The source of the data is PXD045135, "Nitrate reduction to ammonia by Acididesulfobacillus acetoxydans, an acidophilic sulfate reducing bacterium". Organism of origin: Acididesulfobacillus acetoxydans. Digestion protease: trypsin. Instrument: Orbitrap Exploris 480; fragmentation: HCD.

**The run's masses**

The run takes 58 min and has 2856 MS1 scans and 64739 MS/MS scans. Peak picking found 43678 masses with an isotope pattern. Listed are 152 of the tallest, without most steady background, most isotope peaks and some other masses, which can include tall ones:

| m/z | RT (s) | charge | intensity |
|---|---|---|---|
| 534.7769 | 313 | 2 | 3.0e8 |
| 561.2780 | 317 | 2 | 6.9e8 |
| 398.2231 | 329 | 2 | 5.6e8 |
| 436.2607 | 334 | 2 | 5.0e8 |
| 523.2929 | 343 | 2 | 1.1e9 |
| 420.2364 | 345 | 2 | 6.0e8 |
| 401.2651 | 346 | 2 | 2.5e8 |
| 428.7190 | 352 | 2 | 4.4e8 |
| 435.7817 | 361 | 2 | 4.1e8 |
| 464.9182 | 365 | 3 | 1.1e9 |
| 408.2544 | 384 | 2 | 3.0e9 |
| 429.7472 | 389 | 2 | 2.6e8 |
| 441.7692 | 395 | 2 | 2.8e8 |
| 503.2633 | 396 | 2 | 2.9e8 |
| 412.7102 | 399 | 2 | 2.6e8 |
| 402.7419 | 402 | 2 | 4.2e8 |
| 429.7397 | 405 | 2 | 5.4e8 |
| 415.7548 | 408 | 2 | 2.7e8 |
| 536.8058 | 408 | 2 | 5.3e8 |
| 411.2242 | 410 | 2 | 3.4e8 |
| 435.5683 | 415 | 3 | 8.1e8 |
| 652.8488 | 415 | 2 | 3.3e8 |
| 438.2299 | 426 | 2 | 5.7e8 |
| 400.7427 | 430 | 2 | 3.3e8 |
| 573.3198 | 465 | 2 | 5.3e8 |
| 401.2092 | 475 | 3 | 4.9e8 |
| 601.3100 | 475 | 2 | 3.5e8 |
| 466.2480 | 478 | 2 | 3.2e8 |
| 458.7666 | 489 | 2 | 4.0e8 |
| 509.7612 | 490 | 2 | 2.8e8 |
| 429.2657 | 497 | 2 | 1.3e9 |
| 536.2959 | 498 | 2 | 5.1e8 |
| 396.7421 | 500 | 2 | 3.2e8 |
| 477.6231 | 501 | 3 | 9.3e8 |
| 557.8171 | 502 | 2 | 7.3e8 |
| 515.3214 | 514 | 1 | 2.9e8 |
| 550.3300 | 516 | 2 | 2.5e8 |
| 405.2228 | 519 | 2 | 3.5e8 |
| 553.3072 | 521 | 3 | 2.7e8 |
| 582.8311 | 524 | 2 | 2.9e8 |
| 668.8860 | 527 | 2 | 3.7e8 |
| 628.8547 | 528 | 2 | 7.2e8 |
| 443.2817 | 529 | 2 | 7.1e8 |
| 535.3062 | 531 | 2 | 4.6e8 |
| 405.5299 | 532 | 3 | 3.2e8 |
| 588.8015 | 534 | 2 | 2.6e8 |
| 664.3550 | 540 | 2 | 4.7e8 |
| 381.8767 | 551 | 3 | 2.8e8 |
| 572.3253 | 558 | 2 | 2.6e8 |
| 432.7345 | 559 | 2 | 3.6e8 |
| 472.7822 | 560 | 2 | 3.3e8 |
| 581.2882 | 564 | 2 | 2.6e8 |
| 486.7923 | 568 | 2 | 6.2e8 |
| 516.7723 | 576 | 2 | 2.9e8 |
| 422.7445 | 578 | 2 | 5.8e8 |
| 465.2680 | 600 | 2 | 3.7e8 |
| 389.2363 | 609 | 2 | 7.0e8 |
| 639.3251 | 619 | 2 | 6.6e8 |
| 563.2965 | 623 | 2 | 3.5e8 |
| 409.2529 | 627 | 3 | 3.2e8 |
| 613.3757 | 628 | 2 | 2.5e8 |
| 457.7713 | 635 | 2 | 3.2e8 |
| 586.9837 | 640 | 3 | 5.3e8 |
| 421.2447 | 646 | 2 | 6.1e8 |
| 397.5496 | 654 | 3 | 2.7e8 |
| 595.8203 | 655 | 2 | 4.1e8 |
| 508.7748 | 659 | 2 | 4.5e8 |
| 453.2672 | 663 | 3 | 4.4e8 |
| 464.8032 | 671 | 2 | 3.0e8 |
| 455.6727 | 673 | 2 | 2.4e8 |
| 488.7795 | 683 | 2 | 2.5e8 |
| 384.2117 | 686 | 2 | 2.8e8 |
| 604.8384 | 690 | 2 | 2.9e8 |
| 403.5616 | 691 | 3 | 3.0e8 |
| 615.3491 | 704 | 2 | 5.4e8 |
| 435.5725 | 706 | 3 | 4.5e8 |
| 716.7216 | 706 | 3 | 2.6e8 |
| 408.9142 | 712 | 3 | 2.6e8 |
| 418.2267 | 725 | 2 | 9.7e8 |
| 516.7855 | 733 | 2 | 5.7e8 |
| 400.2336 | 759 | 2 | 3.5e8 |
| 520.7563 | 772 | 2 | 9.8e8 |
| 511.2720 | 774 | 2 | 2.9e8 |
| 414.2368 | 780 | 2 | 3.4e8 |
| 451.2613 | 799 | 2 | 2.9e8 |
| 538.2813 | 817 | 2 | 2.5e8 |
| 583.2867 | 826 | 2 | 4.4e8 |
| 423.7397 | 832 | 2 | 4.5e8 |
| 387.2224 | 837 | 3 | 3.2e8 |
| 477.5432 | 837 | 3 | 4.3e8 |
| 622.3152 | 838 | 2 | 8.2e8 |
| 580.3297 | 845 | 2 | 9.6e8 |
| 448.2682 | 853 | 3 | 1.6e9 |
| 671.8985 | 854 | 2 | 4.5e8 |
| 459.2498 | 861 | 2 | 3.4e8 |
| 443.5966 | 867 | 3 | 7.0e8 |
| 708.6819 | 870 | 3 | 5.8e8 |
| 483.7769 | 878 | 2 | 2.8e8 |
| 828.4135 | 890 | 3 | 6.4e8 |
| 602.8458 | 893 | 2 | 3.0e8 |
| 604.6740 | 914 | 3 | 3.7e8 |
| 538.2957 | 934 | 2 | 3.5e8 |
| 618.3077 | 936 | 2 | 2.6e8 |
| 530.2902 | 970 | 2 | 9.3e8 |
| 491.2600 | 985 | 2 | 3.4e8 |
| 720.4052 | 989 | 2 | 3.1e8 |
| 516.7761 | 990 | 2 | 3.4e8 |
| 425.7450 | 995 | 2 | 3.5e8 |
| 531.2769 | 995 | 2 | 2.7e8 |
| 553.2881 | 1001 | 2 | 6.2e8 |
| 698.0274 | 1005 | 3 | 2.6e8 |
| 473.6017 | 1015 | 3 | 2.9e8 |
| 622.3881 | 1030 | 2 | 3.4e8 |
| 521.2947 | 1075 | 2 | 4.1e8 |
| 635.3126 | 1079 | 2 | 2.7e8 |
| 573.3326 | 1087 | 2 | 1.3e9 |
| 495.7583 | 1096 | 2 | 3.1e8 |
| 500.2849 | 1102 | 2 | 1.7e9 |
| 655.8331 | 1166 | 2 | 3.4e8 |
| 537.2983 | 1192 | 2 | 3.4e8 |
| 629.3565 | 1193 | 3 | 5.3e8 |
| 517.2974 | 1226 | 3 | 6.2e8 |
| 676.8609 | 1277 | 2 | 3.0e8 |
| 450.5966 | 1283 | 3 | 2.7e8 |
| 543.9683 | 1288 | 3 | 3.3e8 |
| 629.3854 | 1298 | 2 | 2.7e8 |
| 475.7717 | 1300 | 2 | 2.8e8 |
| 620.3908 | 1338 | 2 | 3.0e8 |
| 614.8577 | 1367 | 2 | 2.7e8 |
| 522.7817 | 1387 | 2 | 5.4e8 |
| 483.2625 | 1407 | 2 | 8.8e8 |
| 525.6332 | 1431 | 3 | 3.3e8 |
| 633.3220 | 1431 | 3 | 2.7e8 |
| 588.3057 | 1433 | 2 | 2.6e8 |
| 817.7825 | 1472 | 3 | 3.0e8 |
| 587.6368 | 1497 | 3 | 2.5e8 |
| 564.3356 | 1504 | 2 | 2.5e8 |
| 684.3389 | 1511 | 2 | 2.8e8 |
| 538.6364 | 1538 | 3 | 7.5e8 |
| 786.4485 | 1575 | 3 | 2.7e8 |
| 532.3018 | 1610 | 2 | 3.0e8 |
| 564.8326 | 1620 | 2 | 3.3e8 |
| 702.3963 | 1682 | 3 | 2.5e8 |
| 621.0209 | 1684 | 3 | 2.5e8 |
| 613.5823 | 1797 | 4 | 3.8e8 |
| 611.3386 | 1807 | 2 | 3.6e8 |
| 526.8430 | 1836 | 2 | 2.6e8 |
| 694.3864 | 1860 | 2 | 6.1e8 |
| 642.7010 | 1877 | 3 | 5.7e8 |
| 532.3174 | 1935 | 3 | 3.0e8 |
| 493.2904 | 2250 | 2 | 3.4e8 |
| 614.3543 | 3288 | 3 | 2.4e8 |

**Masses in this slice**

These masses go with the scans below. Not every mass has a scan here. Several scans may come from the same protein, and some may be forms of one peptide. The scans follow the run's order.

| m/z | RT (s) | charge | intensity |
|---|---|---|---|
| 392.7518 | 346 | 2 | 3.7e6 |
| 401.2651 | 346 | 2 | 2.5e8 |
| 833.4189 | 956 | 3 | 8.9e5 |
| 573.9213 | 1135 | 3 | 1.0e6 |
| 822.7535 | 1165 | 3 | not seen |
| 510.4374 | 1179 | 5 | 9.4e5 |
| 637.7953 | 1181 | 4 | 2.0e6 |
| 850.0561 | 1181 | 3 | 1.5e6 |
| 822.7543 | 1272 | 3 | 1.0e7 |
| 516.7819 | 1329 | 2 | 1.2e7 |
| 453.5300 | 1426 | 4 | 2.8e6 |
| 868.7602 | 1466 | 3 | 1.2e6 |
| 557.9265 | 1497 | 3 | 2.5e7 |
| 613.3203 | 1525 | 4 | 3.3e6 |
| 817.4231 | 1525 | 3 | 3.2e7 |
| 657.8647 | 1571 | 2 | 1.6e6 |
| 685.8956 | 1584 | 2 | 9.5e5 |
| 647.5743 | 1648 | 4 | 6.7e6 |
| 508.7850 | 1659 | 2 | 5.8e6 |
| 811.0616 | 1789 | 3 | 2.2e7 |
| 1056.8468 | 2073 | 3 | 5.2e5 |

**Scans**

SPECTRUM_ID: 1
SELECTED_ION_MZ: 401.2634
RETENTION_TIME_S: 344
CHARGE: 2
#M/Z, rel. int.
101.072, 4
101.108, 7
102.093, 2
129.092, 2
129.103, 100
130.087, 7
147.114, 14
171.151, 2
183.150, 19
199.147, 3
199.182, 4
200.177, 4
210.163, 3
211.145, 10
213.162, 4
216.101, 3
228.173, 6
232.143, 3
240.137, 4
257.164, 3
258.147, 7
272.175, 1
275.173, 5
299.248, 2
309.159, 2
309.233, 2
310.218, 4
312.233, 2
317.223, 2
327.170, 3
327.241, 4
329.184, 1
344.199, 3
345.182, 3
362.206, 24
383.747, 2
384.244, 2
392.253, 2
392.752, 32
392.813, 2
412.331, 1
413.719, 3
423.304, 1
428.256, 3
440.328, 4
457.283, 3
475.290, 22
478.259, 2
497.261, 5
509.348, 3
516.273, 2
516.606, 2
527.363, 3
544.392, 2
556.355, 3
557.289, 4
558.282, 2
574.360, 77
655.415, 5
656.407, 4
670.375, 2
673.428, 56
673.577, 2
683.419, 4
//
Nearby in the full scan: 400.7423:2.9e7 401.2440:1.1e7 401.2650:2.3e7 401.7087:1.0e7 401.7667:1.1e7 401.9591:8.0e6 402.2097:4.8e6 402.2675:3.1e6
Peptide candidates:
1) KVVLSQK: 99%
Annotation: 147.114 [y1] | 275.173 [y2] | 362.206 [y3] | 475.290 [y4] | 574.360 [y5] | 673.428 [y6] | 228.173 [b2] | 327.241 [b3] | 440.328 [b4] | 527.363 [b5] | 655.415 [b6] | 129.103 [y1-H2O] | 130.087 [y1-NH3] | 257.164 [y2-H2O] | 258.147 [y2-NH3] | 344.199 [y3-H2O] | 345.182 [y3-NH3] | 457.283 [y4-H2O] | 556.355 [y5-H2O] | 656.407 [y6-NH3] | 210.163 [b2-H2O] | 211.145 [b2-NH3] | 309.233 [b3-H2O] | 310.218 [b3-NH3] | 509.348 [b5-H2O] | 101.108 [a1] | 200.177 [a2] | 299.248 [a3] | 412.331 [a4] | 392.752 [p-NH3(2+)] | 171.151 [internal VV-CO] | 199.147 [internal VV] | 213.162 [internal VL] | 216.101 [internal SQ] | 312.233 [internal VVL] | 329.184 [internal LSQ] | 428.256 [internal VLSQ] | 101.072 [immonium Q]

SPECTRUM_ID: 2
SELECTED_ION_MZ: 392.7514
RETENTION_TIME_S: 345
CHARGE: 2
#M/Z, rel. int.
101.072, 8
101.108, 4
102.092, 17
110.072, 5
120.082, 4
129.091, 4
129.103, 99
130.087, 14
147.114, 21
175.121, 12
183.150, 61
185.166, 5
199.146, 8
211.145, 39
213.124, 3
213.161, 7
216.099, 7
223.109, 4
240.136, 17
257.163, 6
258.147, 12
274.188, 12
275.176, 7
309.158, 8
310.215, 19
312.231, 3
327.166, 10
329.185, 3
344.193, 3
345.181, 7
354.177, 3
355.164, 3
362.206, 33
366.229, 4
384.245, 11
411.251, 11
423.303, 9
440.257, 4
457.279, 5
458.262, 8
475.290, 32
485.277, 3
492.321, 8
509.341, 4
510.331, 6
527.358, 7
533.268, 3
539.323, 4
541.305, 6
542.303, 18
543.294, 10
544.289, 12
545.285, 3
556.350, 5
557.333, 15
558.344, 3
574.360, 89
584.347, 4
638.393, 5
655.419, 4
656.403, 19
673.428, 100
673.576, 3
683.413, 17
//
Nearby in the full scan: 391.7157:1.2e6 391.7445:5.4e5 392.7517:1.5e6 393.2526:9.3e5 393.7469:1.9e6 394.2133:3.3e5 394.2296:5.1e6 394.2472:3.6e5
Peptide candidates: no confident match

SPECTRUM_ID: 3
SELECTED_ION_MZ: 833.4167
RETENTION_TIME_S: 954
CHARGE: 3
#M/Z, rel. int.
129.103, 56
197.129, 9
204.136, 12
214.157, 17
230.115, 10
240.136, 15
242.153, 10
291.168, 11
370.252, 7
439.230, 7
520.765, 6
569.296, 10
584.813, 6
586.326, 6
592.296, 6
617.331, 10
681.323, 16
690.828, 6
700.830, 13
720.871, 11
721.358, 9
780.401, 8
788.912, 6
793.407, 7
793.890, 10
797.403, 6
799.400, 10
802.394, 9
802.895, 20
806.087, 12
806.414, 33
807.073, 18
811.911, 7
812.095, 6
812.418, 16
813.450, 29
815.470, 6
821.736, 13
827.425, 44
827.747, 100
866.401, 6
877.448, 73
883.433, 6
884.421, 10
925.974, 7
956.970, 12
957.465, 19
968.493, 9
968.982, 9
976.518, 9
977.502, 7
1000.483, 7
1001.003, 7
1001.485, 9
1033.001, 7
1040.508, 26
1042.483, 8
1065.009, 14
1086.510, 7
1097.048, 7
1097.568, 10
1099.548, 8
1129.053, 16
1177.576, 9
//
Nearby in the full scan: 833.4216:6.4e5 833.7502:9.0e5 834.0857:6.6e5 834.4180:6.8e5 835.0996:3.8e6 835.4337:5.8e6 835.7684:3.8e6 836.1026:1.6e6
Peptide candidates:
1) QLKESPW[+31.9898]ASAAEKYPVGSM[+15.9949]VSGK: 90%
Annotation: 204.136 [y2] | 291.168 [y3] | 681.323 [y7] | 780.401 [y8] | 877.448 [y9] | 439.230 [y9(2+)] | 1040.508 [y10] | 520.765 [y10(2+)] | 584.813 [y11(2+)] | 799.400 [y16(2+)] | 956.970 [y18(2+)] | 1000.483 [y19(2+)] | 1065.009 [y20(2+)] | 1129.053 [y21(2+)] | 242.153 [b2] | 370.252 [b3] | 586.326 [b5] | 129.103 [y1-H2O] | 617.331 [y7-CH4SO] | 813.450 [y9-CH4SO] | 976.518 [y10-CH4SO] | 1033.001 [y20-CH4SO(2+)] | 1097.048 [y21-CH4SO(2+)] | 569.296 [b5-NH3] | 883.433 [b7-H2O] | 884.421 [b7-NH3] | 1042.483 [b9-NH3] | 592.296 [b11-H2O(2+)] | 720.871 [b13-H2O(2+)] | 721.358 [b13-NH3(2+)] | 802.394 [b14-H2O(2+)] | 802.895 [b14-NH3(2+)] | 214.157 [a2] | 827.425 [p-H2O(3+)] | 827.747 [p-NH3(3+)] | 197.129 [internal PV] | 230.115 [internal ASA] | 957.465 [y18(2+) isotope]

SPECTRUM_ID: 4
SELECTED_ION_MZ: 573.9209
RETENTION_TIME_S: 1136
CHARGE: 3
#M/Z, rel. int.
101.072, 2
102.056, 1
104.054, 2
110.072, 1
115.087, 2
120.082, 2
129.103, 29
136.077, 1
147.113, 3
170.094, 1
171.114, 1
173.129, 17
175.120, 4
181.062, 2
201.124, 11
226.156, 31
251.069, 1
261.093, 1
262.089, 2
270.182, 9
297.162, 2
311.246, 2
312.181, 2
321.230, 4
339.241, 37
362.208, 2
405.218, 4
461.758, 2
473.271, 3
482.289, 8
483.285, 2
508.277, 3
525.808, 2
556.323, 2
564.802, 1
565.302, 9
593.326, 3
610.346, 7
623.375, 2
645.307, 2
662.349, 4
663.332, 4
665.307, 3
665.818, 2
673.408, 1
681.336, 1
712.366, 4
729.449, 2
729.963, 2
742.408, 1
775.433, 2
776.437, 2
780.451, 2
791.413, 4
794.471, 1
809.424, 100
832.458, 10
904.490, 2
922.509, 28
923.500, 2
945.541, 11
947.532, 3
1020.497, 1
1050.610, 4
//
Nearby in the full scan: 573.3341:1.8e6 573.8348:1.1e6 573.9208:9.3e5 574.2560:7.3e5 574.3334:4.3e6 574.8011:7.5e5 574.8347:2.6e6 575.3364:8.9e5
Peptide candidates:
1) NM[+15.9949]ESW[+31.9898]DEGLQGIHR: 35%
2) something unlisted: 65%
Annotation: 175.120 [y1] | 312.181 [y2] | 482.289 [y4] | 610.346 [y5] | 780.451 [y7] | 665.307 [y11(2+)] | 262.089 [b2] | 593.326 [y5-NH3] | 297.162 [y5-NH3(2+)] | 101.072 [immonium Q] | 102.056 [immonium E] | 104.054 [immonium M] | 110.072 [immonium H]

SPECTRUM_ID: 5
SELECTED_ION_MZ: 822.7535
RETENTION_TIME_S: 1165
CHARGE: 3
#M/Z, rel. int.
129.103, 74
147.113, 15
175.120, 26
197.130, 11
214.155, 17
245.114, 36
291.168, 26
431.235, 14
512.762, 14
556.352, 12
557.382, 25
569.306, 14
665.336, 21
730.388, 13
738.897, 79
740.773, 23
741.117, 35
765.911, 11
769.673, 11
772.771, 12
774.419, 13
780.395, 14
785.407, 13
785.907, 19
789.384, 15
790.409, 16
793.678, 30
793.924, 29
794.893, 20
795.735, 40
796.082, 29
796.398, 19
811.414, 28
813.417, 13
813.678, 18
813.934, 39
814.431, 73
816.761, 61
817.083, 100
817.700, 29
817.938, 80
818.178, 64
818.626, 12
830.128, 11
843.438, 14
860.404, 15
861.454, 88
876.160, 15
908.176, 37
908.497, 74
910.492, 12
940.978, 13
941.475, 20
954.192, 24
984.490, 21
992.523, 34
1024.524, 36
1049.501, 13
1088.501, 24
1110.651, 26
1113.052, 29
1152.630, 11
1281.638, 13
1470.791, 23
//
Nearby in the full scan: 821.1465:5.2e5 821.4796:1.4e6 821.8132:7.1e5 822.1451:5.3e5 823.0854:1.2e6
Peptide candidates:
1) QLKESPW[+15.9949]ASAAEKYPVGSMVSGK: 35%
2) something unlisted: 65%
Annotation: 147.113 [y1] | 291.168 [y3] | 665.336 [y7] | 861.454 [y9] | 431.235 [y9(2+)] | 1024.524 [y10] | 512.762 [y10(2+)] | 1152.630 [y11] | 1281.638 [y12] | 940.978 [y18(2+)] | 984.490 [y19(2+)] | 1113.052 [y21(2+)] | 129.103 [y1-H2O] | 843.438 [y9-H2O] | 569.306 [b5-NH3] | 794.893 [b14-NH3(2+)] | 214.155 [a2] | 816.761 [p-H2O(3+)] | 817.083 [p-NH3(3+)] | 941.475 [y18(2+) isotope]

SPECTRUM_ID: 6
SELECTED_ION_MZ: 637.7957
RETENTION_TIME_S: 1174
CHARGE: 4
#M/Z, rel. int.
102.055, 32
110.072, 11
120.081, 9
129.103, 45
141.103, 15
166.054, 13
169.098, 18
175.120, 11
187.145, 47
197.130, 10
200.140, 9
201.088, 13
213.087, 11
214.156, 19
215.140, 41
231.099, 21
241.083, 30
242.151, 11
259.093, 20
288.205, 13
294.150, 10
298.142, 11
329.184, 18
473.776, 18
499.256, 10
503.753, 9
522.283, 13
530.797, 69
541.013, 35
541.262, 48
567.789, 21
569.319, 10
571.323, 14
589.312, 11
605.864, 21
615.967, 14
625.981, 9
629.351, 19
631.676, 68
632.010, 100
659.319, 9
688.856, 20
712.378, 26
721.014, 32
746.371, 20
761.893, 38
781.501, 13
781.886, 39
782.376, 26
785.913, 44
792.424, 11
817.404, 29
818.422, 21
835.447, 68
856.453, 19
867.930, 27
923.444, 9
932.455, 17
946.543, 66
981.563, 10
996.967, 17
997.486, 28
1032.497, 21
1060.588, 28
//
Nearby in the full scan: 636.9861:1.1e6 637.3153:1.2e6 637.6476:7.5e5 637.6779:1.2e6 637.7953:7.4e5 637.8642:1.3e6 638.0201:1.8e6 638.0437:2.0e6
Peptide candidates:
1) EEEPAEETAADLEHADLEHKER: 99%
Annotation: 175.120 [y1] | 569.319 [y4] | 499.256 [y8(2+)] | 567.789 [y9(2+)] | 688.856 [y11(2+)] | 746.371 [y12(2+)] | 781.886 [y13(2+)] | 817.404 [y14(2+)] | 867.930 [y15(2+)] | 932.455 [y16(2+)] | 996.967 [y17(2+)] | 1032.497 [y18(2+)] | 721.014 [y19(3+)] | 541.013 [y19(4+)] | 259.093 [b2] | 923.444 [y16-H2O(2+)] | 241.083 [b2-H2O] | 102.055 [a1] | 231.099 [a2] | 298.142 [internal EPA] | 110.072 [immonium H] | 541.262 [y19(4+) isotope]

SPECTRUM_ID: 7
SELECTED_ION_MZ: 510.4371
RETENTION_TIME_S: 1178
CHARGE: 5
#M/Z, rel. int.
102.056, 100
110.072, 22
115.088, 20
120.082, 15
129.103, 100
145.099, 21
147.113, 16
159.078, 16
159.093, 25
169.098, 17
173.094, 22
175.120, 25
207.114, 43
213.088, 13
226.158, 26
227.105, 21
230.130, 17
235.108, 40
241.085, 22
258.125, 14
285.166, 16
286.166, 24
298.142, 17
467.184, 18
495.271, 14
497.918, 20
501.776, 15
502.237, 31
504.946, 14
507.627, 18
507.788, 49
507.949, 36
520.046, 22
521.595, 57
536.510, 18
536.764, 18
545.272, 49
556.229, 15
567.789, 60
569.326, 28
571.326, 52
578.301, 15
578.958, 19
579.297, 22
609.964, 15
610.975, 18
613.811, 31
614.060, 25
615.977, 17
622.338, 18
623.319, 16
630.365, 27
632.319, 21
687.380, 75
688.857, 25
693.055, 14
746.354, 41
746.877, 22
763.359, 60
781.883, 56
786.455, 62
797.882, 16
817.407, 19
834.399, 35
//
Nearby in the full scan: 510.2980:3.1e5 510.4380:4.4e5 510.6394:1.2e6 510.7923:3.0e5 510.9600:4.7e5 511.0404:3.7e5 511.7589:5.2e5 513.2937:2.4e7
Same neutral mass as scan 6, in a different charge state and at about the same time. Recurring here: scan 6's y1, y4, y9(2+), y11(2+), y12(2+), y13(2+) and y14(2+).
Peptide candidates:
1) EEEPAEETAADLEHADLEHKER: 90%
Annotation: 175.120 [y1] | 569.326 [y4] | 285.166 [y4(2+)] | 567.789 [y9(2+)] | 632.319 [y10(2+)] | 688.857 [y11(2+)] | 746.354 [y12(2+)] | 497.918 [y12(3+)] | 781.883 [y13(2+)] | 521.595 [y13(3+)] | 817.407 [y14(2+)] | 545.272 [y14(3+)] | 578.958 [y15(3+)] | 556.229 [b5] | 623.319 [y10-H2O(2+)] | 241.085 [b2-H2O] | 467.184 [b4-H2O] | 102.056 [a1] | 298.142 [internal EPA] | 110.072 [immonium H] | 579.297 [y15(3+) isotope]

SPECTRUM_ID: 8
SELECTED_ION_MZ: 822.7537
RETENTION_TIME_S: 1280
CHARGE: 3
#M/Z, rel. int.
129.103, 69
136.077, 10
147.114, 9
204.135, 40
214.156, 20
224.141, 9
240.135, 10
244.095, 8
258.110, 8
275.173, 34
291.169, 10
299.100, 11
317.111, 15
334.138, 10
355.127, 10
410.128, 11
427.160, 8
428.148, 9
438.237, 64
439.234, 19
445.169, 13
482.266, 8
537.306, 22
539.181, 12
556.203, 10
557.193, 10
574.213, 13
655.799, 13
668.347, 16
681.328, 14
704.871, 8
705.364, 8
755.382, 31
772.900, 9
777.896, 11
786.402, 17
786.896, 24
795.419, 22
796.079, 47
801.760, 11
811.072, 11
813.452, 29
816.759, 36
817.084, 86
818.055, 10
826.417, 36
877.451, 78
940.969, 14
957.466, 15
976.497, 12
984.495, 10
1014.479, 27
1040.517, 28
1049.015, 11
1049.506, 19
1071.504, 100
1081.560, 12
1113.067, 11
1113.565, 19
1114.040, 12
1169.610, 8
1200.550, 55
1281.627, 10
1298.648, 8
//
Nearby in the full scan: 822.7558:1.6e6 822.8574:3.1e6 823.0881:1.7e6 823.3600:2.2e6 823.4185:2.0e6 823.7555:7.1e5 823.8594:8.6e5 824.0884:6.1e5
Compared with scan 3, the neutral mass is about 31.99 Da lighter. Shared peaks include that scan's y2, y3, y7, y9, y9(2+) and y10. Shifted by that mass, divided by the ion's charge: that scan's y18(2+) to 940.969, y19(2+) to 984.495, y20(2+) to 1049.015, y21(2+) to 1113.067.
Peptide candidates:
1) QLKESPWASAAEKYPVGSM[+15.9949]VSGK: 99%
Annotation: 147.114 [y1] | 204.135 [y2] | 291.169 [y3] | 681.328 [y7] | 877.451 [y9] | 439.234 [y9(2+)] | 1040.517 [y10] | 940.969 [y18(2+)] | 984.495 [y19(2+)] | 1049.015 [y20(2+)] | 1113.067 [y21(2+)] | 1169.610 [b11] | 1298.648 [b12] | 795.419 [b14(2+)] | 129.103 [y1-H2O] | 813.452 [y9-CH4SO] | 755.382 [y15-NH3(2+)] | 224.141 [b2-H2O] | 482.266 [b4-NH3] | 1081.560 [b10-NH3] | 1281.627 [b12-NH3] | 704.871 [b13-H2O(2+)] | 705.364 [b13-NH3(2+)] | 786.402 [b14-H2O(2+)] | 786.896 [b14-NH3(2+)] | 214.156 [a2] | 816.759 [p-H2O(3+)] | 817.084 [p-NH3(3+)] | 136.077 [immonium Y] | 1113.565 [y21(2+) isotope]
Likely co-fragmented peptide: GGSDQEGGMASMVYAGK/2 at m/z 822.86, with 275.173 [y3] | 317.111 [b4] | 438.237 [y4] | 445.169 [b5] | 537.306 [y5] | 574.213 [b6] | 668.347 [y6] | 826.417 [y8] | 957.466 [y9] | 1014.479 [y10] | 1071.504 [y11] | 1200.550 [y12]

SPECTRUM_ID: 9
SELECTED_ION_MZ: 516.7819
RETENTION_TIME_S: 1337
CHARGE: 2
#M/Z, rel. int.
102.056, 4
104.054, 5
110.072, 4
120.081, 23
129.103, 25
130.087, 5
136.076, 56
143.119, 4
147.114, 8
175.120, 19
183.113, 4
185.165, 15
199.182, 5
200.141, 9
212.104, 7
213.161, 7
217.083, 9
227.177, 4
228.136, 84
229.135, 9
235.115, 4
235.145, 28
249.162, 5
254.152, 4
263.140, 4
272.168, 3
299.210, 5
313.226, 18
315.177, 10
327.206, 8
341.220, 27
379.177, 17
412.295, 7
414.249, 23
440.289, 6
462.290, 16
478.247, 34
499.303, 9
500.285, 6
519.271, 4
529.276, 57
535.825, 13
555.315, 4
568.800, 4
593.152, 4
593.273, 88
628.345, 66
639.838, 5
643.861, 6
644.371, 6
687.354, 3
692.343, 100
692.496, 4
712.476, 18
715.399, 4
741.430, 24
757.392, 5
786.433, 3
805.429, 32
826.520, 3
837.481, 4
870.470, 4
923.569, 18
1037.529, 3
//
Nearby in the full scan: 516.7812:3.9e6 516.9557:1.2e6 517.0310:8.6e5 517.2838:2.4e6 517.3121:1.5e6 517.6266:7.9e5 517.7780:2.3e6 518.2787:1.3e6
Peptide candidates:
1) GGLLVDVGM[+15.9949]R: 99%
Annotation: 175.120 [y1] | 379.177 [y3] | 478.247 [y4] | 593.273 [y5] | 692.343 [y6] | 805.429 [y7] | 228.136 [b3] | 341.220 [b4] | 440.289 [b5] | 555.315 [b6] | 315.177 [y3-CH4SO] | 414.249 [y4-CH4SO] | 529.276 [y5-CH4SO] | 628.345 [y6-CH4SO] | 741.430 [y7-CH4SO] | 200.141 [a3] | 313.226 [a4] | 412.295 [a5] | 185.165 [internal LV-CO] | 199.182 [internal LL-CO] | 213.161 [internal LV] | 227.177 [internal LL] | 104.054 [immonium M]

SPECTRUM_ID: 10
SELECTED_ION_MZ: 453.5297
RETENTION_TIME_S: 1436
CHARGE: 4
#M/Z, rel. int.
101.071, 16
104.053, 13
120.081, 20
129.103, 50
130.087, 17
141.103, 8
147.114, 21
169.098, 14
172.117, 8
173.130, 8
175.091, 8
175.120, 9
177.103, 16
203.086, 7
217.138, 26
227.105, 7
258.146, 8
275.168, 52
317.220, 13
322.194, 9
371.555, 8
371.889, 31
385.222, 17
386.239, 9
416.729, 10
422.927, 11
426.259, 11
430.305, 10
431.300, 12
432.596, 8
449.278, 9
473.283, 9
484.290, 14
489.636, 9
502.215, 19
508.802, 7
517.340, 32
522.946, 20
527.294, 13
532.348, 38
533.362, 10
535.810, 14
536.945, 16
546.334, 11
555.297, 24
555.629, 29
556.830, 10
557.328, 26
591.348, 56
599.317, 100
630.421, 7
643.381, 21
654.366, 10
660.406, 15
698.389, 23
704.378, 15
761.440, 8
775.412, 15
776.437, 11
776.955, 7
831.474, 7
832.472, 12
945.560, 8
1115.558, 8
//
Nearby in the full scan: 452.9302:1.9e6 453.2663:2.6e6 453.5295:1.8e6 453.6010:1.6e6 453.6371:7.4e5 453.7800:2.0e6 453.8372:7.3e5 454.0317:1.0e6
Peptide candidates:
1) VLRIDRENGKISLGLK: 90%
Annotation: 147.114 [y1] | 317.220 [y3] | 430.305 [y4] | 517.340 [y5] | 630.421 [y6] | 527.294 [b9(2+)] | 591.348 [b10(2+)] | 129.103 [y1-H2O] | 130.087 [y1-NH3] | 449.278 [p-NH3(4+)]
Likely co-fragmented peptide: RIDVDVQTGKVK/3 at m/z 453.27, with 385.222 [b3] | 431.300 [y4] | 484.290 [b4] | 532.348 [y5] | 599.317 [b5] | 660.406 [y6] | 698.389 [b6]

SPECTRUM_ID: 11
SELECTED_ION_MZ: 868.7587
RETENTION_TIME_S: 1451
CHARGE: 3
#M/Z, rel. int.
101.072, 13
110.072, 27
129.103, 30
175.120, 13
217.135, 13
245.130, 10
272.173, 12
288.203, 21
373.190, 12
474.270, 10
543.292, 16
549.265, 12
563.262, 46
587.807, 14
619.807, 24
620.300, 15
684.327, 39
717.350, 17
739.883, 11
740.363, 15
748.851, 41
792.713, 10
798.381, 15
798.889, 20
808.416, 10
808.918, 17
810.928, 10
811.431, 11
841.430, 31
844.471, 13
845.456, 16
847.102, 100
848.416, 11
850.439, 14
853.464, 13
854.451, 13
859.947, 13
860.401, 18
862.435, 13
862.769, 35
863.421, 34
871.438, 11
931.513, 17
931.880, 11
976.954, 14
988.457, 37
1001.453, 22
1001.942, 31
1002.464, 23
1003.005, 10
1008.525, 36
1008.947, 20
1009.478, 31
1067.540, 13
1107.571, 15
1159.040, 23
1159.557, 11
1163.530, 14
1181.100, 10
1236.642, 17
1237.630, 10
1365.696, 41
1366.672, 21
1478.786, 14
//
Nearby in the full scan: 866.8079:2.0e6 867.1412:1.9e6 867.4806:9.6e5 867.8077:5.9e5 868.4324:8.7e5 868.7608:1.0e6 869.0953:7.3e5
Peptide candidates:
1) RAGEM[+15.9949]EAVQHLEEVYENKGEIR with an M+1 precursor: 90%
Annotation: 175.120 [y1] | 288.203 [y2] | 474.270 [y4] | 845.456 [y7] | 1008.525 [y8] | 1107.571 [y9] | 1236.642 [y10] | 1365.696 [y11] | 739.883 [y12(2+)] | 808.416 [y13(2+)] | 792.713 [y20(3+)] | 860.401 [b8] | 988.457 [b9] | 563.262 [b10(2+)] | 619.807 [b11(2+)] | 684.327 [b12(2+)] | 748.851 [b13(2+)] | 798.381 [b14(2+)] | 1001.453 [b17(2+)] | 862.435 [p-H2O(3+)] | 101.072 [immonium Q] | 110.072 [immonium H] | 798.889 [b14(2+) isotope] | 808.918 [y13(2+) isotope] | 862.769 [p-H2O(3+) isotope]

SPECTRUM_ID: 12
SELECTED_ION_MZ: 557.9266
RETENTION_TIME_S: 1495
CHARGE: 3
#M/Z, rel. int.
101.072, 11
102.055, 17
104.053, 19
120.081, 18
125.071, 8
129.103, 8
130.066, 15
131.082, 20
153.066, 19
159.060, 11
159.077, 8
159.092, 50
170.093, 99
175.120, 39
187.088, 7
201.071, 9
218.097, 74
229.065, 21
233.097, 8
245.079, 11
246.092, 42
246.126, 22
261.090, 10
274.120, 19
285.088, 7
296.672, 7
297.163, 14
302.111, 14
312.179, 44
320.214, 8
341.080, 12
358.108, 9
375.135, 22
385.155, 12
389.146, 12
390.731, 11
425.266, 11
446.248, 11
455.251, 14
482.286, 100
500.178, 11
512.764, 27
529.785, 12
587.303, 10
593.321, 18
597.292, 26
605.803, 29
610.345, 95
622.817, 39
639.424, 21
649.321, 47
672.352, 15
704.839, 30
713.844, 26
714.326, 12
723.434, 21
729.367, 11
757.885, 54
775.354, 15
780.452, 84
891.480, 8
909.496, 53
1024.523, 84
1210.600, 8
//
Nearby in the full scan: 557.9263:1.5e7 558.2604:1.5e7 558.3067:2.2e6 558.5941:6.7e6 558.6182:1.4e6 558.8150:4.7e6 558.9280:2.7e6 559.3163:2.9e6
Peptide candidates:
1) NMESWDEGLQGIHR: 99%
Annotation: 175.120 [y1] | 312.179 [y2] | 425.266 [y3] | 482.286 [y4] | 610.345 [y5] | 723.434 [y6] | 780.452 [y7] | 390.731 [y7(2+)] | 909.496 [y8] | 455.251 [y8(2+)] | 1024.523 [y9] | 512.764 [y9(2+)] | 1210.600 [y10] | 605.803 [y10(2+)] | 649.321 [y11(2+)] | 713.844 [y12(2+)] | 246.092 [b2] | 375.135 [b3] | 593.321 [y5-NH3] | 297.163 [y5-NH3(2+)] | 891.480 [y8-H2O] | 446.248 [y8-H2O(2+)] | 597.292 [y10-NH3(2+)] | 704.839 [y12-H2O(2+)] | 229.065 [b2-NH3] | 358.108 [b3-NH3] | 218.097 [a2] | 233.097 [internal ME-CO] | 245.079 [internal DE] | 246.126 [internal SW-CO] | 261.090 [internal ME] | 274.120 [internal SW] | 389.146 [internal SWD] | 101.072 [immonium Q] | 102.055 [immonium E] | 104.053 [immonium M] | 159.092 [immonium W]

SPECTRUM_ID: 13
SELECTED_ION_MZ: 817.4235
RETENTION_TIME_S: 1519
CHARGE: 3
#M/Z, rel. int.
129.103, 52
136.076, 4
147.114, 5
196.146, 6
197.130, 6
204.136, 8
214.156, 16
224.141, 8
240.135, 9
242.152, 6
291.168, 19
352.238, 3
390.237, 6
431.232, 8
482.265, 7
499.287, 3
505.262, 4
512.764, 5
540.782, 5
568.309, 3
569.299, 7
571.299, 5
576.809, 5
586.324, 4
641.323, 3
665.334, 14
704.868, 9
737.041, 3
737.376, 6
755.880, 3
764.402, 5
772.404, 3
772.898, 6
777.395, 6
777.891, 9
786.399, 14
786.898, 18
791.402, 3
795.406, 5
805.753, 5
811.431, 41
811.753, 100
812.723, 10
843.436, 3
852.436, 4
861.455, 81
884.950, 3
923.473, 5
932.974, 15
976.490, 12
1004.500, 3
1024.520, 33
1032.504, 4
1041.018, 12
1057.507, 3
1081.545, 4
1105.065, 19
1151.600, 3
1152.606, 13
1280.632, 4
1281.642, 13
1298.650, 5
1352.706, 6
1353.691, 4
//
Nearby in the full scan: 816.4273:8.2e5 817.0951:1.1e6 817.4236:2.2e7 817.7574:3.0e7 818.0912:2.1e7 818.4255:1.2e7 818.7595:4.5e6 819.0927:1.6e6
Relative to scan 8, the neutral mass is about 15.99 Da lighter. The peaks in common include that scan's b12, b14(2+), y1, y2 and y3. Moved by the same mass, divided by the ion's charge: that scan's y7 to 665.334, y9 to 861.455, y9(2+) to 431.232, y10 to 1024.520, y18(2+) to 932.974.
Peptide candidates:
1) QLKESPWASAAEKYPVGSMVSGK: 99%
Annotation: 147.114 [y1] | 204.136 [y2] | 291.168 [y3] | 390.237 [y4] | 665.334 [y7] | 764.402 [y8] | 861.455 [y9] | 431.232 [y9(2+)] | 1024.520 [y10] | 512.764 [y10(2+)] | 1152.606 [y11] | 576.809 [y11(2+)] | 1352.706 [y13] | 755.880 [y15(2+)] | 791.402 [y16(2+)] | 932.974 [y18(2+)] | 976.490 [y19(2+)] | 1041.018 [y20(2+)] | 1105.065 [y21(2+)] | 737.041 [y21(3+)] | 242.152 [b2] | 499.287 [b4] | 586.324 [b5] | 1298.650 [b12] | 795.406 [b14(2+)] | 129.103 [y1-H2O] | 843.436 [y9-H2O] | 1032.504 [y20-NH3(2+)] | 224.141 [b2-H2O] | 352.238 [b3-H2O] | 482.265 [b4-NH3] | 568.309 [b5-H2O] | 569.299 [b5-NH3] | 852.436 [b7-NH3] | 923.473 [b8-NH3] | 505.262 [b9-H2O(2+)] | 1081.545 [b10-NH3] | 540.782 [b10-H2O(2+)] | 1151.600 [b11-H2O] | 1280.632 [b12-H2O] | 704.868 [b13-H2O(2+)] | 786.399 [b14-H2O(2+)] | 786.898 [b14-NH3(2+)] | 884.950 [b16-NH3(2+)] | 214.156 [a2] | 811.753 [p-NH3(3+)] | 197.130 [internal PV] | 571.299 [internal PVGSMV] | 136.076 [immonium Y] | 737.376 [y21(3+) isotope]

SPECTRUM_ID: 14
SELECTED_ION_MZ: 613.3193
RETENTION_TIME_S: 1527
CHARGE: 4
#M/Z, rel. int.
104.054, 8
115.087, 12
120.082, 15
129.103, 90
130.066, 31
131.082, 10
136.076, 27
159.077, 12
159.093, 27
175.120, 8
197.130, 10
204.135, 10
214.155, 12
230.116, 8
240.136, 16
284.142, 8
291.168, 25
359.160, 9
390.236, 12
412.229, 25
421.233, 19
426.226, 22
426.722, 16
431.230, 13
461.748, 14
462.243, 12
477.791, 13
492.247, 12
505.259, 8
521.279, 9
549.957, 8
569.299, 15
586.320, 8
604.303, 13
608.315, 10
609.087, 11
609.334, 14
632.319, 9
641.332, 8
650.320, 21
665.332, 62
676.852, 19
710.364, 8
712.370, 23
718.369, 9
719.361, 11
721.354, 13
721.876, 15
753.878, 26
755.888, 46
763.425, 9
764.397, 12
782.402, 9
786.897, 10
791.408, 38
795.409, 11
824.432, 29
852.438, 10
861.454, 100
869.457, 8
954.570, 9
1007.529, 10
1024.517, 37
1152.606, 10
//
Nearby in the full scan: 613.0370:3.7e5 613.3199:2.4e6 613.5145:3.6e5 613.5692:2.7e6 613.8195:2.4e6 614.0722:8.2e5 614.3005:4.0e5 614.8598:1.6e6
Same neutral mass as scan 13, at another charge and at about the same time. Shared peaks include scan 13's y7, y8, y9, y9(2+), y10, y11, y15(2+) and y16(2+).
Peptide candidates:
1) QLKESPWASAAEKYPVGSMVSGK: 99%
Annotation: 204.135 [y2] | 291.168 [y3] | 390.236 [y4] | 521.279 [y5] | 608.315 [y6] | 665.332 [y7] | 764.397 [y8] | 861.454 [y9] | 431.230 [y9(2+)] | 1024.517 [y10] | 1152.606 [y11] | 641.332 [y12(2+)] | 676.852 [y13(2+)] | 712.370 [y14(2+)] | 755.888 [y15(2+)] | 791.408 [y16(2+)] | 586.320 [b5] | 869.457 [b7] | 795.409 [b14(2+)] | 129.103 [y1-H2O] | 782.402 [y16-H2O(2+)] | 569.299 [b5-NH3] | 852.438 [b7-NH3] | 426.226 [b7-H2O(2+)] | 426.722 [b7-NH3(2+)] | 461.748 [b8-H2O(2+)] | 505.259 [b9-H2O(2+)] | 786.897 [b14-NH3(2+)] | 214.155 [a2] | 131.082 [internal AS-CO] | 159.077 [internal AS] | 197.130 [internal PV] | 230.116 [internal ASA] | 284.142 [internal PW] | 359.160 [internal SAAE] | 492.247 [internal AEKY] | 104.054 [immonium M] | 136.076 [immonium Y] | 159.093 [immonium W]

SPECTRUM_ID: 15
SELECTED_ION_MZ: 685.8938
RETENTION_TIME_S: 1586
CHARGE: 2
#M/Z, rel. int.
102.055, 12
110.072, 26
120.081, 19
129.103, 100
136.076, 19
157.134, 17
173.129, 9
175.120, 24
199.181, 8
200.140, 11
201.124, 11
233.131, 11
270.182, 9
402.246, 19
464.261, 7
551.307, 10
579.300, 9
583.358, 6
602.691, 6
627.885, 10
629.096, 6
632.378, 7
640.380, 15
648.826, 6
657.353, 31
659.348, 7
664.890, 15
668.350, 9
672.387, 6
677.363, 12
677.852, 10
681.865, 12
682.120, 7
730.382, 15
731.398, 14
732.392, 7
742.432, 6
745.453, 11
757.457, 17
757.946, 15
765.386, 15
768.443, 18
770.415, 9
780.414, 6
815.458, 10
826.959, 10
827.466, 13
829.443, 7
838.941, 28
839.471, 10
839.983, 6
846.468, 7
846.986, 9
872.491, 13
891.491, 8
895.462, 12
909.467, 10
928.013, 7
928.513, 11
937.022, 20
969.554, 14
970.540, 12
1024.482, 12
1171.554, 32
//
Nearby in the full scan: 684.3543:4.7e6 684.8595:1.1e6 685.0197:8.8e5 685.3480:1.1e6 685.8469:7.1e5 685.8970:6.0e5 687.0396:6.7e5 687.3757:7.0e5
Peptide candidates:
1) GLRVVDTLDGLGR: 90%
Annotation: 175.120 [y1] | 402.246 [y4] | 731.398 [y7] | 640.380 [b6] | 969.554 [b9]

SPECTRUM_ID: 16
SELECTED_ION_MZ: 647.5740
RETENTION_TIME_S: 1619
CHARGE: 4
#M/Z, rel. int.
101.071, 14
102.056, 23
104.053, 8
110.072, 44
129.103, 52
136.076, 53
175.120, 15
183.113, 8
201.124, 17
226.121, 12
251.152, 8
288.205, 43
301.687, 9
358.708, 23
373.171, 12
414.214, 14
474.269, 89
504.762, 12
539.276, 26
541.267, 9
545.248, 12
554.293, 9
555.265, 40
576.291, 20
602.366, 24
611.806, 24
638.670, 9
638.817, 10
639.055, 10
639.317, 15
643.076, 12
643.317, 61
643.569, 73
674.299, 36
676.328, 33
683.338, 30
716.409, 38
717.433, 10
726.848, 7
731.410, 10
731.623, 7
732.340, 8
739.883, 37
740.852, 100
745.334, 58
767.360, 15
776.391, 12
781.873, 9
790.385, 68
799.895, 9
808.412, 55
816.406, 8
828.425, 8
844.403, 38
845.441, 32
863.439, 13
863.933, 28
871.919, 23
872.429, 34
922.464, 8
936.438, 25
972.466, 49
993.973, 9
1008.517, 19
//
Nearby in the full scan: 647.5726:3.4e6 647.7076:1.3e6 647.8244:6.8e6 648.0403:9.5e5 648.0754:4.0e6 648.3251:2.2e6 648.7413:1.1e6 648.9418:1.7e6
Peptide candidates:
1) RAGEMEAVQHLEEVYENKGEIR: 99%
Annotation: 175.120 [y1] | 288.205 [y2] | 474.269 [y4] | 602.366 [y5] | 301.687 [y5(2+)] | 716.409 [y6] | 358.708 [y6(2+)] | 1008.517 [y8] | 504.762 [y8(2+)] | 554.293 [y9(2+)] | 683.338 [y11(2+)] | 739.883 [y12(2+)] | 808.412 [y13(2+)] | 539.276 [y13(3+)] | 638.670 [y16(3+)] | 414.214 [b4] | 545.248 [b5] | 674.299 [b6] | 745.334 [b7] | 373.171 [b7(2+)] | 844.403 [b8] | 972.466 [b9] | 555.265 [b10(2+)] | 611.806 [b11(2+)] | 676.328 [b12(2+)] | 740.852 [b13(2+)] | 790.385 [b14(2+)] | 871.919 [b15(2+)] | 936.438 [b16(2+)] | 767.360 [b20(3+)] | 828.425 [y7-NH3] | 799.895 [y13-NH3(2+)] | 863.439 [y14-H2O(2+)] | 863.933 [y14-NH3(2+)] | 732.340 [b13-NH3(2+)] | 781.873 [b14-NH3(2+)] | 816.406 [a8] | 643.076 [p-H2O(4+)] | 643.317 [p-NH3(4+)] | 251.152 [internal HL] | 101.071 [immonium Q] | 102.056 [immonium E] | 104.053 [immonium M] | 110.072 [immonium H] | 136.076 [immonium Y] | 643.569 [p-NH3(4+) isotope]

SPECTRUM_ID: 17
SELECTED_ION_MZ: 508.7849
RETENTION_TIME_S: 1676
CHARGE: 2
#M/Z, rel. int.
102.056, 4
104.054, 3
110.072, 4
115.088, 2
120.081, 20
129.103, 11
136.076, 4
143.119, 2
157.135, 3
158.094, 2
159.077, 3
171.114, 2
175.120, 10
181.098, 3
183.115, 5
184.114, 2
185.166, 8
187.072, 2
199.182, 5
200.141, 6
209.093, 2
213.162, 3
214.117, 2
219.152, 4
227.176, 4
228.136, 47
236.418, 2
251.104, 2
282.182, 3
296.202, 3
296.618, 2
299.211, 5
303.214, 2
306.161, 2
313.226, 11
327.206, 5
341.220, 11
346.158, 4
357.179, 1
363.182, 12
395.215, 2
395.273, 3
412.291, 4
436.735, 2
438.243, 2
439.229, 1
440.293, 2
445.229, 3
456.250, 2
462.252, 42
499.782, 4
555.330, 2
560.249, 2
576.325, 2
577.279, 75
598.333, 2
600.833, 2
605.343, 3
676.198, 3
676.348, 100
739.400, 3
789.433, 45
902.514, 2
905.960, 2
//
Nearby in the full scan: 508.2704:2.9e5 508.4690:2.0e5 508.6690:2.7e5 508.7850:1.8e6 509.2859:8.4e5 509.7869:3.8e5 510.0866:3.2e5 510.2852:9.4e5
Compared with scan 9, the neutral mass is about 15.99 Da lighter. Recurring here: that scan's b3, b4, b5 and y1. Moved by the same mass: that scan's y3 to 363.182, y4 to 462.252, y5 to 577.279, y6 to 676.348, y7 to 789.433.
Peptide candidates:
1) GGLLVDVGMR: 99%
Annotation: 175.120 [y1] | 306.161 [y2] | 363.182 [y3] | 462.252 [y4] | 577.279 [y5] | 676.348 [y6] | 789.433 [y7] | 902.514 [y8] | 228.136 [b3] | 341.220 [b4] | 440.293 [b5] | 158.094 [y1-NH3] | 346.158 [y3-NH3] | 445.229 [y4-NH3] | 560.249 [y5-NH3] | 200.141 [a3] | 313.226 [a4] | 412.291 [a5] | 499.782 [p-H2O(2+)] | 143.119 [internal GL-CO] | 171.114 [internal GL] | 185.166 [internal LV-CO] | 199.182 [internal LL-CO] | 213.162 [internal LV] | 227.176 [internal LL] | 104.054 [immonium M]

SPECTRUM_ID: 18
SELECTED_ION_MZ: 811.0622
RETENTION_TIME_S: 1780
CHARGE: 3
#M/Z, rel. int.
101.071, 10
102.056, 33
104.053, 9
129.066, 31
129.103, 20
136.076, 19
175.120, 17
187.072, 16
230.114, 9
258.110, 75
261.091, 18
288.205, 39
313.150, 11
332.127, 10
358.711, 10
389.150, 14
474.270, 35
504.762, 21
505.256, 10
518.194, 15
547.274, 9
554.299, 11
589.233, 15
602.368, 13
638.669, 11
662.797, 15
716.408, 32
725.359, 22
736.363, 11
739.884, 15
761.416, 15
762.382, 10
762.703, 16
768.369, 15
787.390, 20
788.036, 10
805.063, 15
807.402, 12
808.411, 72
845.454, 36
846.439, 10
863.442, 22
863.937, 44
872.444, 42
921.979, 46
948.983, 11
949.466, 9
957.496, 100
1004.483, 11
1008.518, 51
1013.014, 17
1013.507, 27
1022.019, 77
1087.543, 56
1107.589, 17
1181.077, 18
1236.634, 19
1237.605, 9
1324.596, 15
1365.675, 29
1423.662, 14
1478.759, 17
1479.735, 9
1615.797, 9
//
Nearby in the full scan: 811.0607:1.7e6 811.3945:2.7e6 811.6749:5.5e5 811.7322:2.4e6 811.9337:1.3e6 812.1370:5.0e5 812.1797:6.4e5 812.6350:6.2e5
Against scan 16, the neutral mass is about 156.10 Da lighter. The peaks in common include that scan's y5, y6, y6(2+), y8, y8(2+), y9(2+), y12(2+) and y13(2+). Moved by the same mass, divided by the ion's charge: scan 16's b4 to 258.110 (b3 here), b5 to 389.150 (b4 here), b6 to 518.194 (b5 here), b7 to 589.233 (b6 here), b13(2+) to 662.797 (b12(2+) here).
Peptide candidates:
1) AGEMEAVQHLEEVYENKGEIR: 99%
Annotation: 175.120 [y1] | 288.205 [y2] | 474.270 [y4] | 602.368 [y5] | 716.408 [y6] | 358.711 [y6(2+)] | 845.454 [y7] | 1008.518 [y8] | 504.762 [y8(2+)] | 1107.589 [y9] | 554.299 [y9(2+)] | 1236.634 [y10] | 1365.675 [y11] | 1478.759 [y12] | 739.884 [y12(2+)] | 808.411 [y13(2+)] | 872.444 [y14(2+)] | 921.979 [y15(2+)] | 957.496 [y16(2+)] | 1022.019 [y17(2+)] | 1087.543 [y18(2+)] | 725.359 [y18(3+)] | 129.066 [b2] | 258.110 [b3] | 389.150 [b4] | 518.194 [b5] | 589.233 [b6] | 1324.596 [b12] | 662.797 [b12(2+)] | 1423.662 [b13] | 863.442 [y14-H2O(2+)] | 863.937 [y14-NH3(2+)] | 948.983 [y16-NH3(2+)] | 1013.014 [y17-H2O(2+)] | 1013.507 [y17-NH3(2+)] | 101.071 [a2] | 230.114 [a3] | 805.063 [p-H2O(3+)] | 187.072 [internal GE] | 261.091 [internal EM] | 102.056 [immonium E] | 104.053 [immonium M] | 136.076 [immonium Y]

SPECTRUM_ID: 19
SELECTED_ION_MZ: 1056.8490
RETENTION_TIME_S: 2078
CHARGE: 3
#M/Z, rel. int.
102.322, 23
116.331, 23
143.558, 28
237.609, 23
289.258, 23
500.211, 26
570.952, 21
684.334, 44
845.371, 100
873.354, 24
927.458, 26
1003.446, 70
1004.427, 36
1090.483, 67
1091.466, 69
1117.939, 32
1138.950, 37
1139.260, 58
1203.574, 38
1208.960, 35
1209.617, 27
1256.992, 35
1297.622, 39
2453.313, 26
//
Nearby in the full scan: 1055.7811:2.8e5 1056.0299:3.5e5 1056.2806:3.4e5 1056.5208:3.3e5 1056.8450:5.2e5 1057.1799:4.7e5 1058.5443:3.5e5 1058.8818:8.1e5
Peptide candidates:
1) NNAEALAAQEDVAPVTIGEALSGTPAEERED with an M+1 precursor: 60%
2) something unlisted: 40%
Annotation: 845.371 [y7] | 1003.446 [y9] | 1090.483 [y10] | 1203.574 [y11] | 500.211 [b5] | 684.334 [b7] | 1297.622 [b13] | 927.458 [y18-NH3(2+)]

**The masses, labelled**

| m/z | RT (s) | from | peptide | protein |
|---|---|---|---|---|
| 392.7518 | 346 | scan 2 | no label | - |
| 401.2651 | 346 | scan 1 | KVVLSQK | ispH |
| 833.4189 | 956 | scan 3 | QLKESPW[+31.9898]ASAAEKYPVGSM[+15.9949]VSGK | ispH |
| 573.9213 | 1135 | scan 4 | NM[+15.9949]ESW[+31.9898]DEGLQGIHR (only a guess) | ispH, if the peptide is right |
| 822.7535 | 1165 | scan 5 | QLKESPW[+15.9949]ASAAEKYPVGSMVSGK (only a guess) | ispH, if the peptide is right |
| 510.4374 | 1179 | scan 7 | EEEPAEETAADLEHADLEHKER | ispH |
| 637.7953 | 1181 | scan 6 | EEEPAEETAADLEHADLEHKER | ispH |
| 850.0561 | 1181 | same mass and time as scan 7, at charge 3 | EEEPAEETAADLEHADLEHKER | ispH |
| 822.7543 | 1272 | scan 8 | QLKESPWASAAEKYPVGSM[+15.9949]VSGK | ispH |
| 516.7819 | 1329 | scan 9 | GGLLVDVGM[+15.9949]R | ispH |
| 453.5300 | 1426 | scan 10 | VLRIDRENGKISLGLK | ispH |
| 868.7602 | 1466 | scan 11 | RAGEM[+15.9949]EAVQHLEEVYENKGEIR with an M+1 precursor | ispH |
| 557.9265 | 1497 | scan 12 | NMESWDEGLQGIHR | ispH |
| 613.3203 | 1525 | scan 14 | QLKESPWASAAEKYPVGSMVSGK | ispH |
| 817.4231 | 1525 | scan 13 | QLKESPWASAAEKYPVGSMVSGK | ispH |
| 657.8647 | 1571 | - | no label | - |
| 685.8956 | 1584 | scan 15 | GLRVVDTLDGLGR | ispH |
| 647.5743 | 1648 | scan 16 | RAGEMEAVQHLEEVYENKGEIR | ispH |
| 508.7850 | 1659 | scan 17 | GGLLVDVGMR | ispH |
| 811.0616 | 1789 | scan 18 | AGEMEAVQHLEEVYENKGEIR | ispH |
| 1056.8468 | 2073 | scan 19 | NNAEALAAQEDVAPVTIGEALSGTPAEERED with an M+1 precursor (uncertain) | ispH, if the peptide is right |

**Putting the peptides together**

- Scans 1, 3, 6, 7, 8, 9, 10, 11, 12, 13, 14, 15, 16, 17 and 18: 9 peptides of 4-hydroxy-3-methylbut-2-enyl diphosphate reductase (ispH, A0A8S0WGN4). These scans cover residues 51-63, 289-324, 395-416, 425-434, 471-477 and 551-589 of its 692 residues. Scans 4, 5 and 19 may belong here too.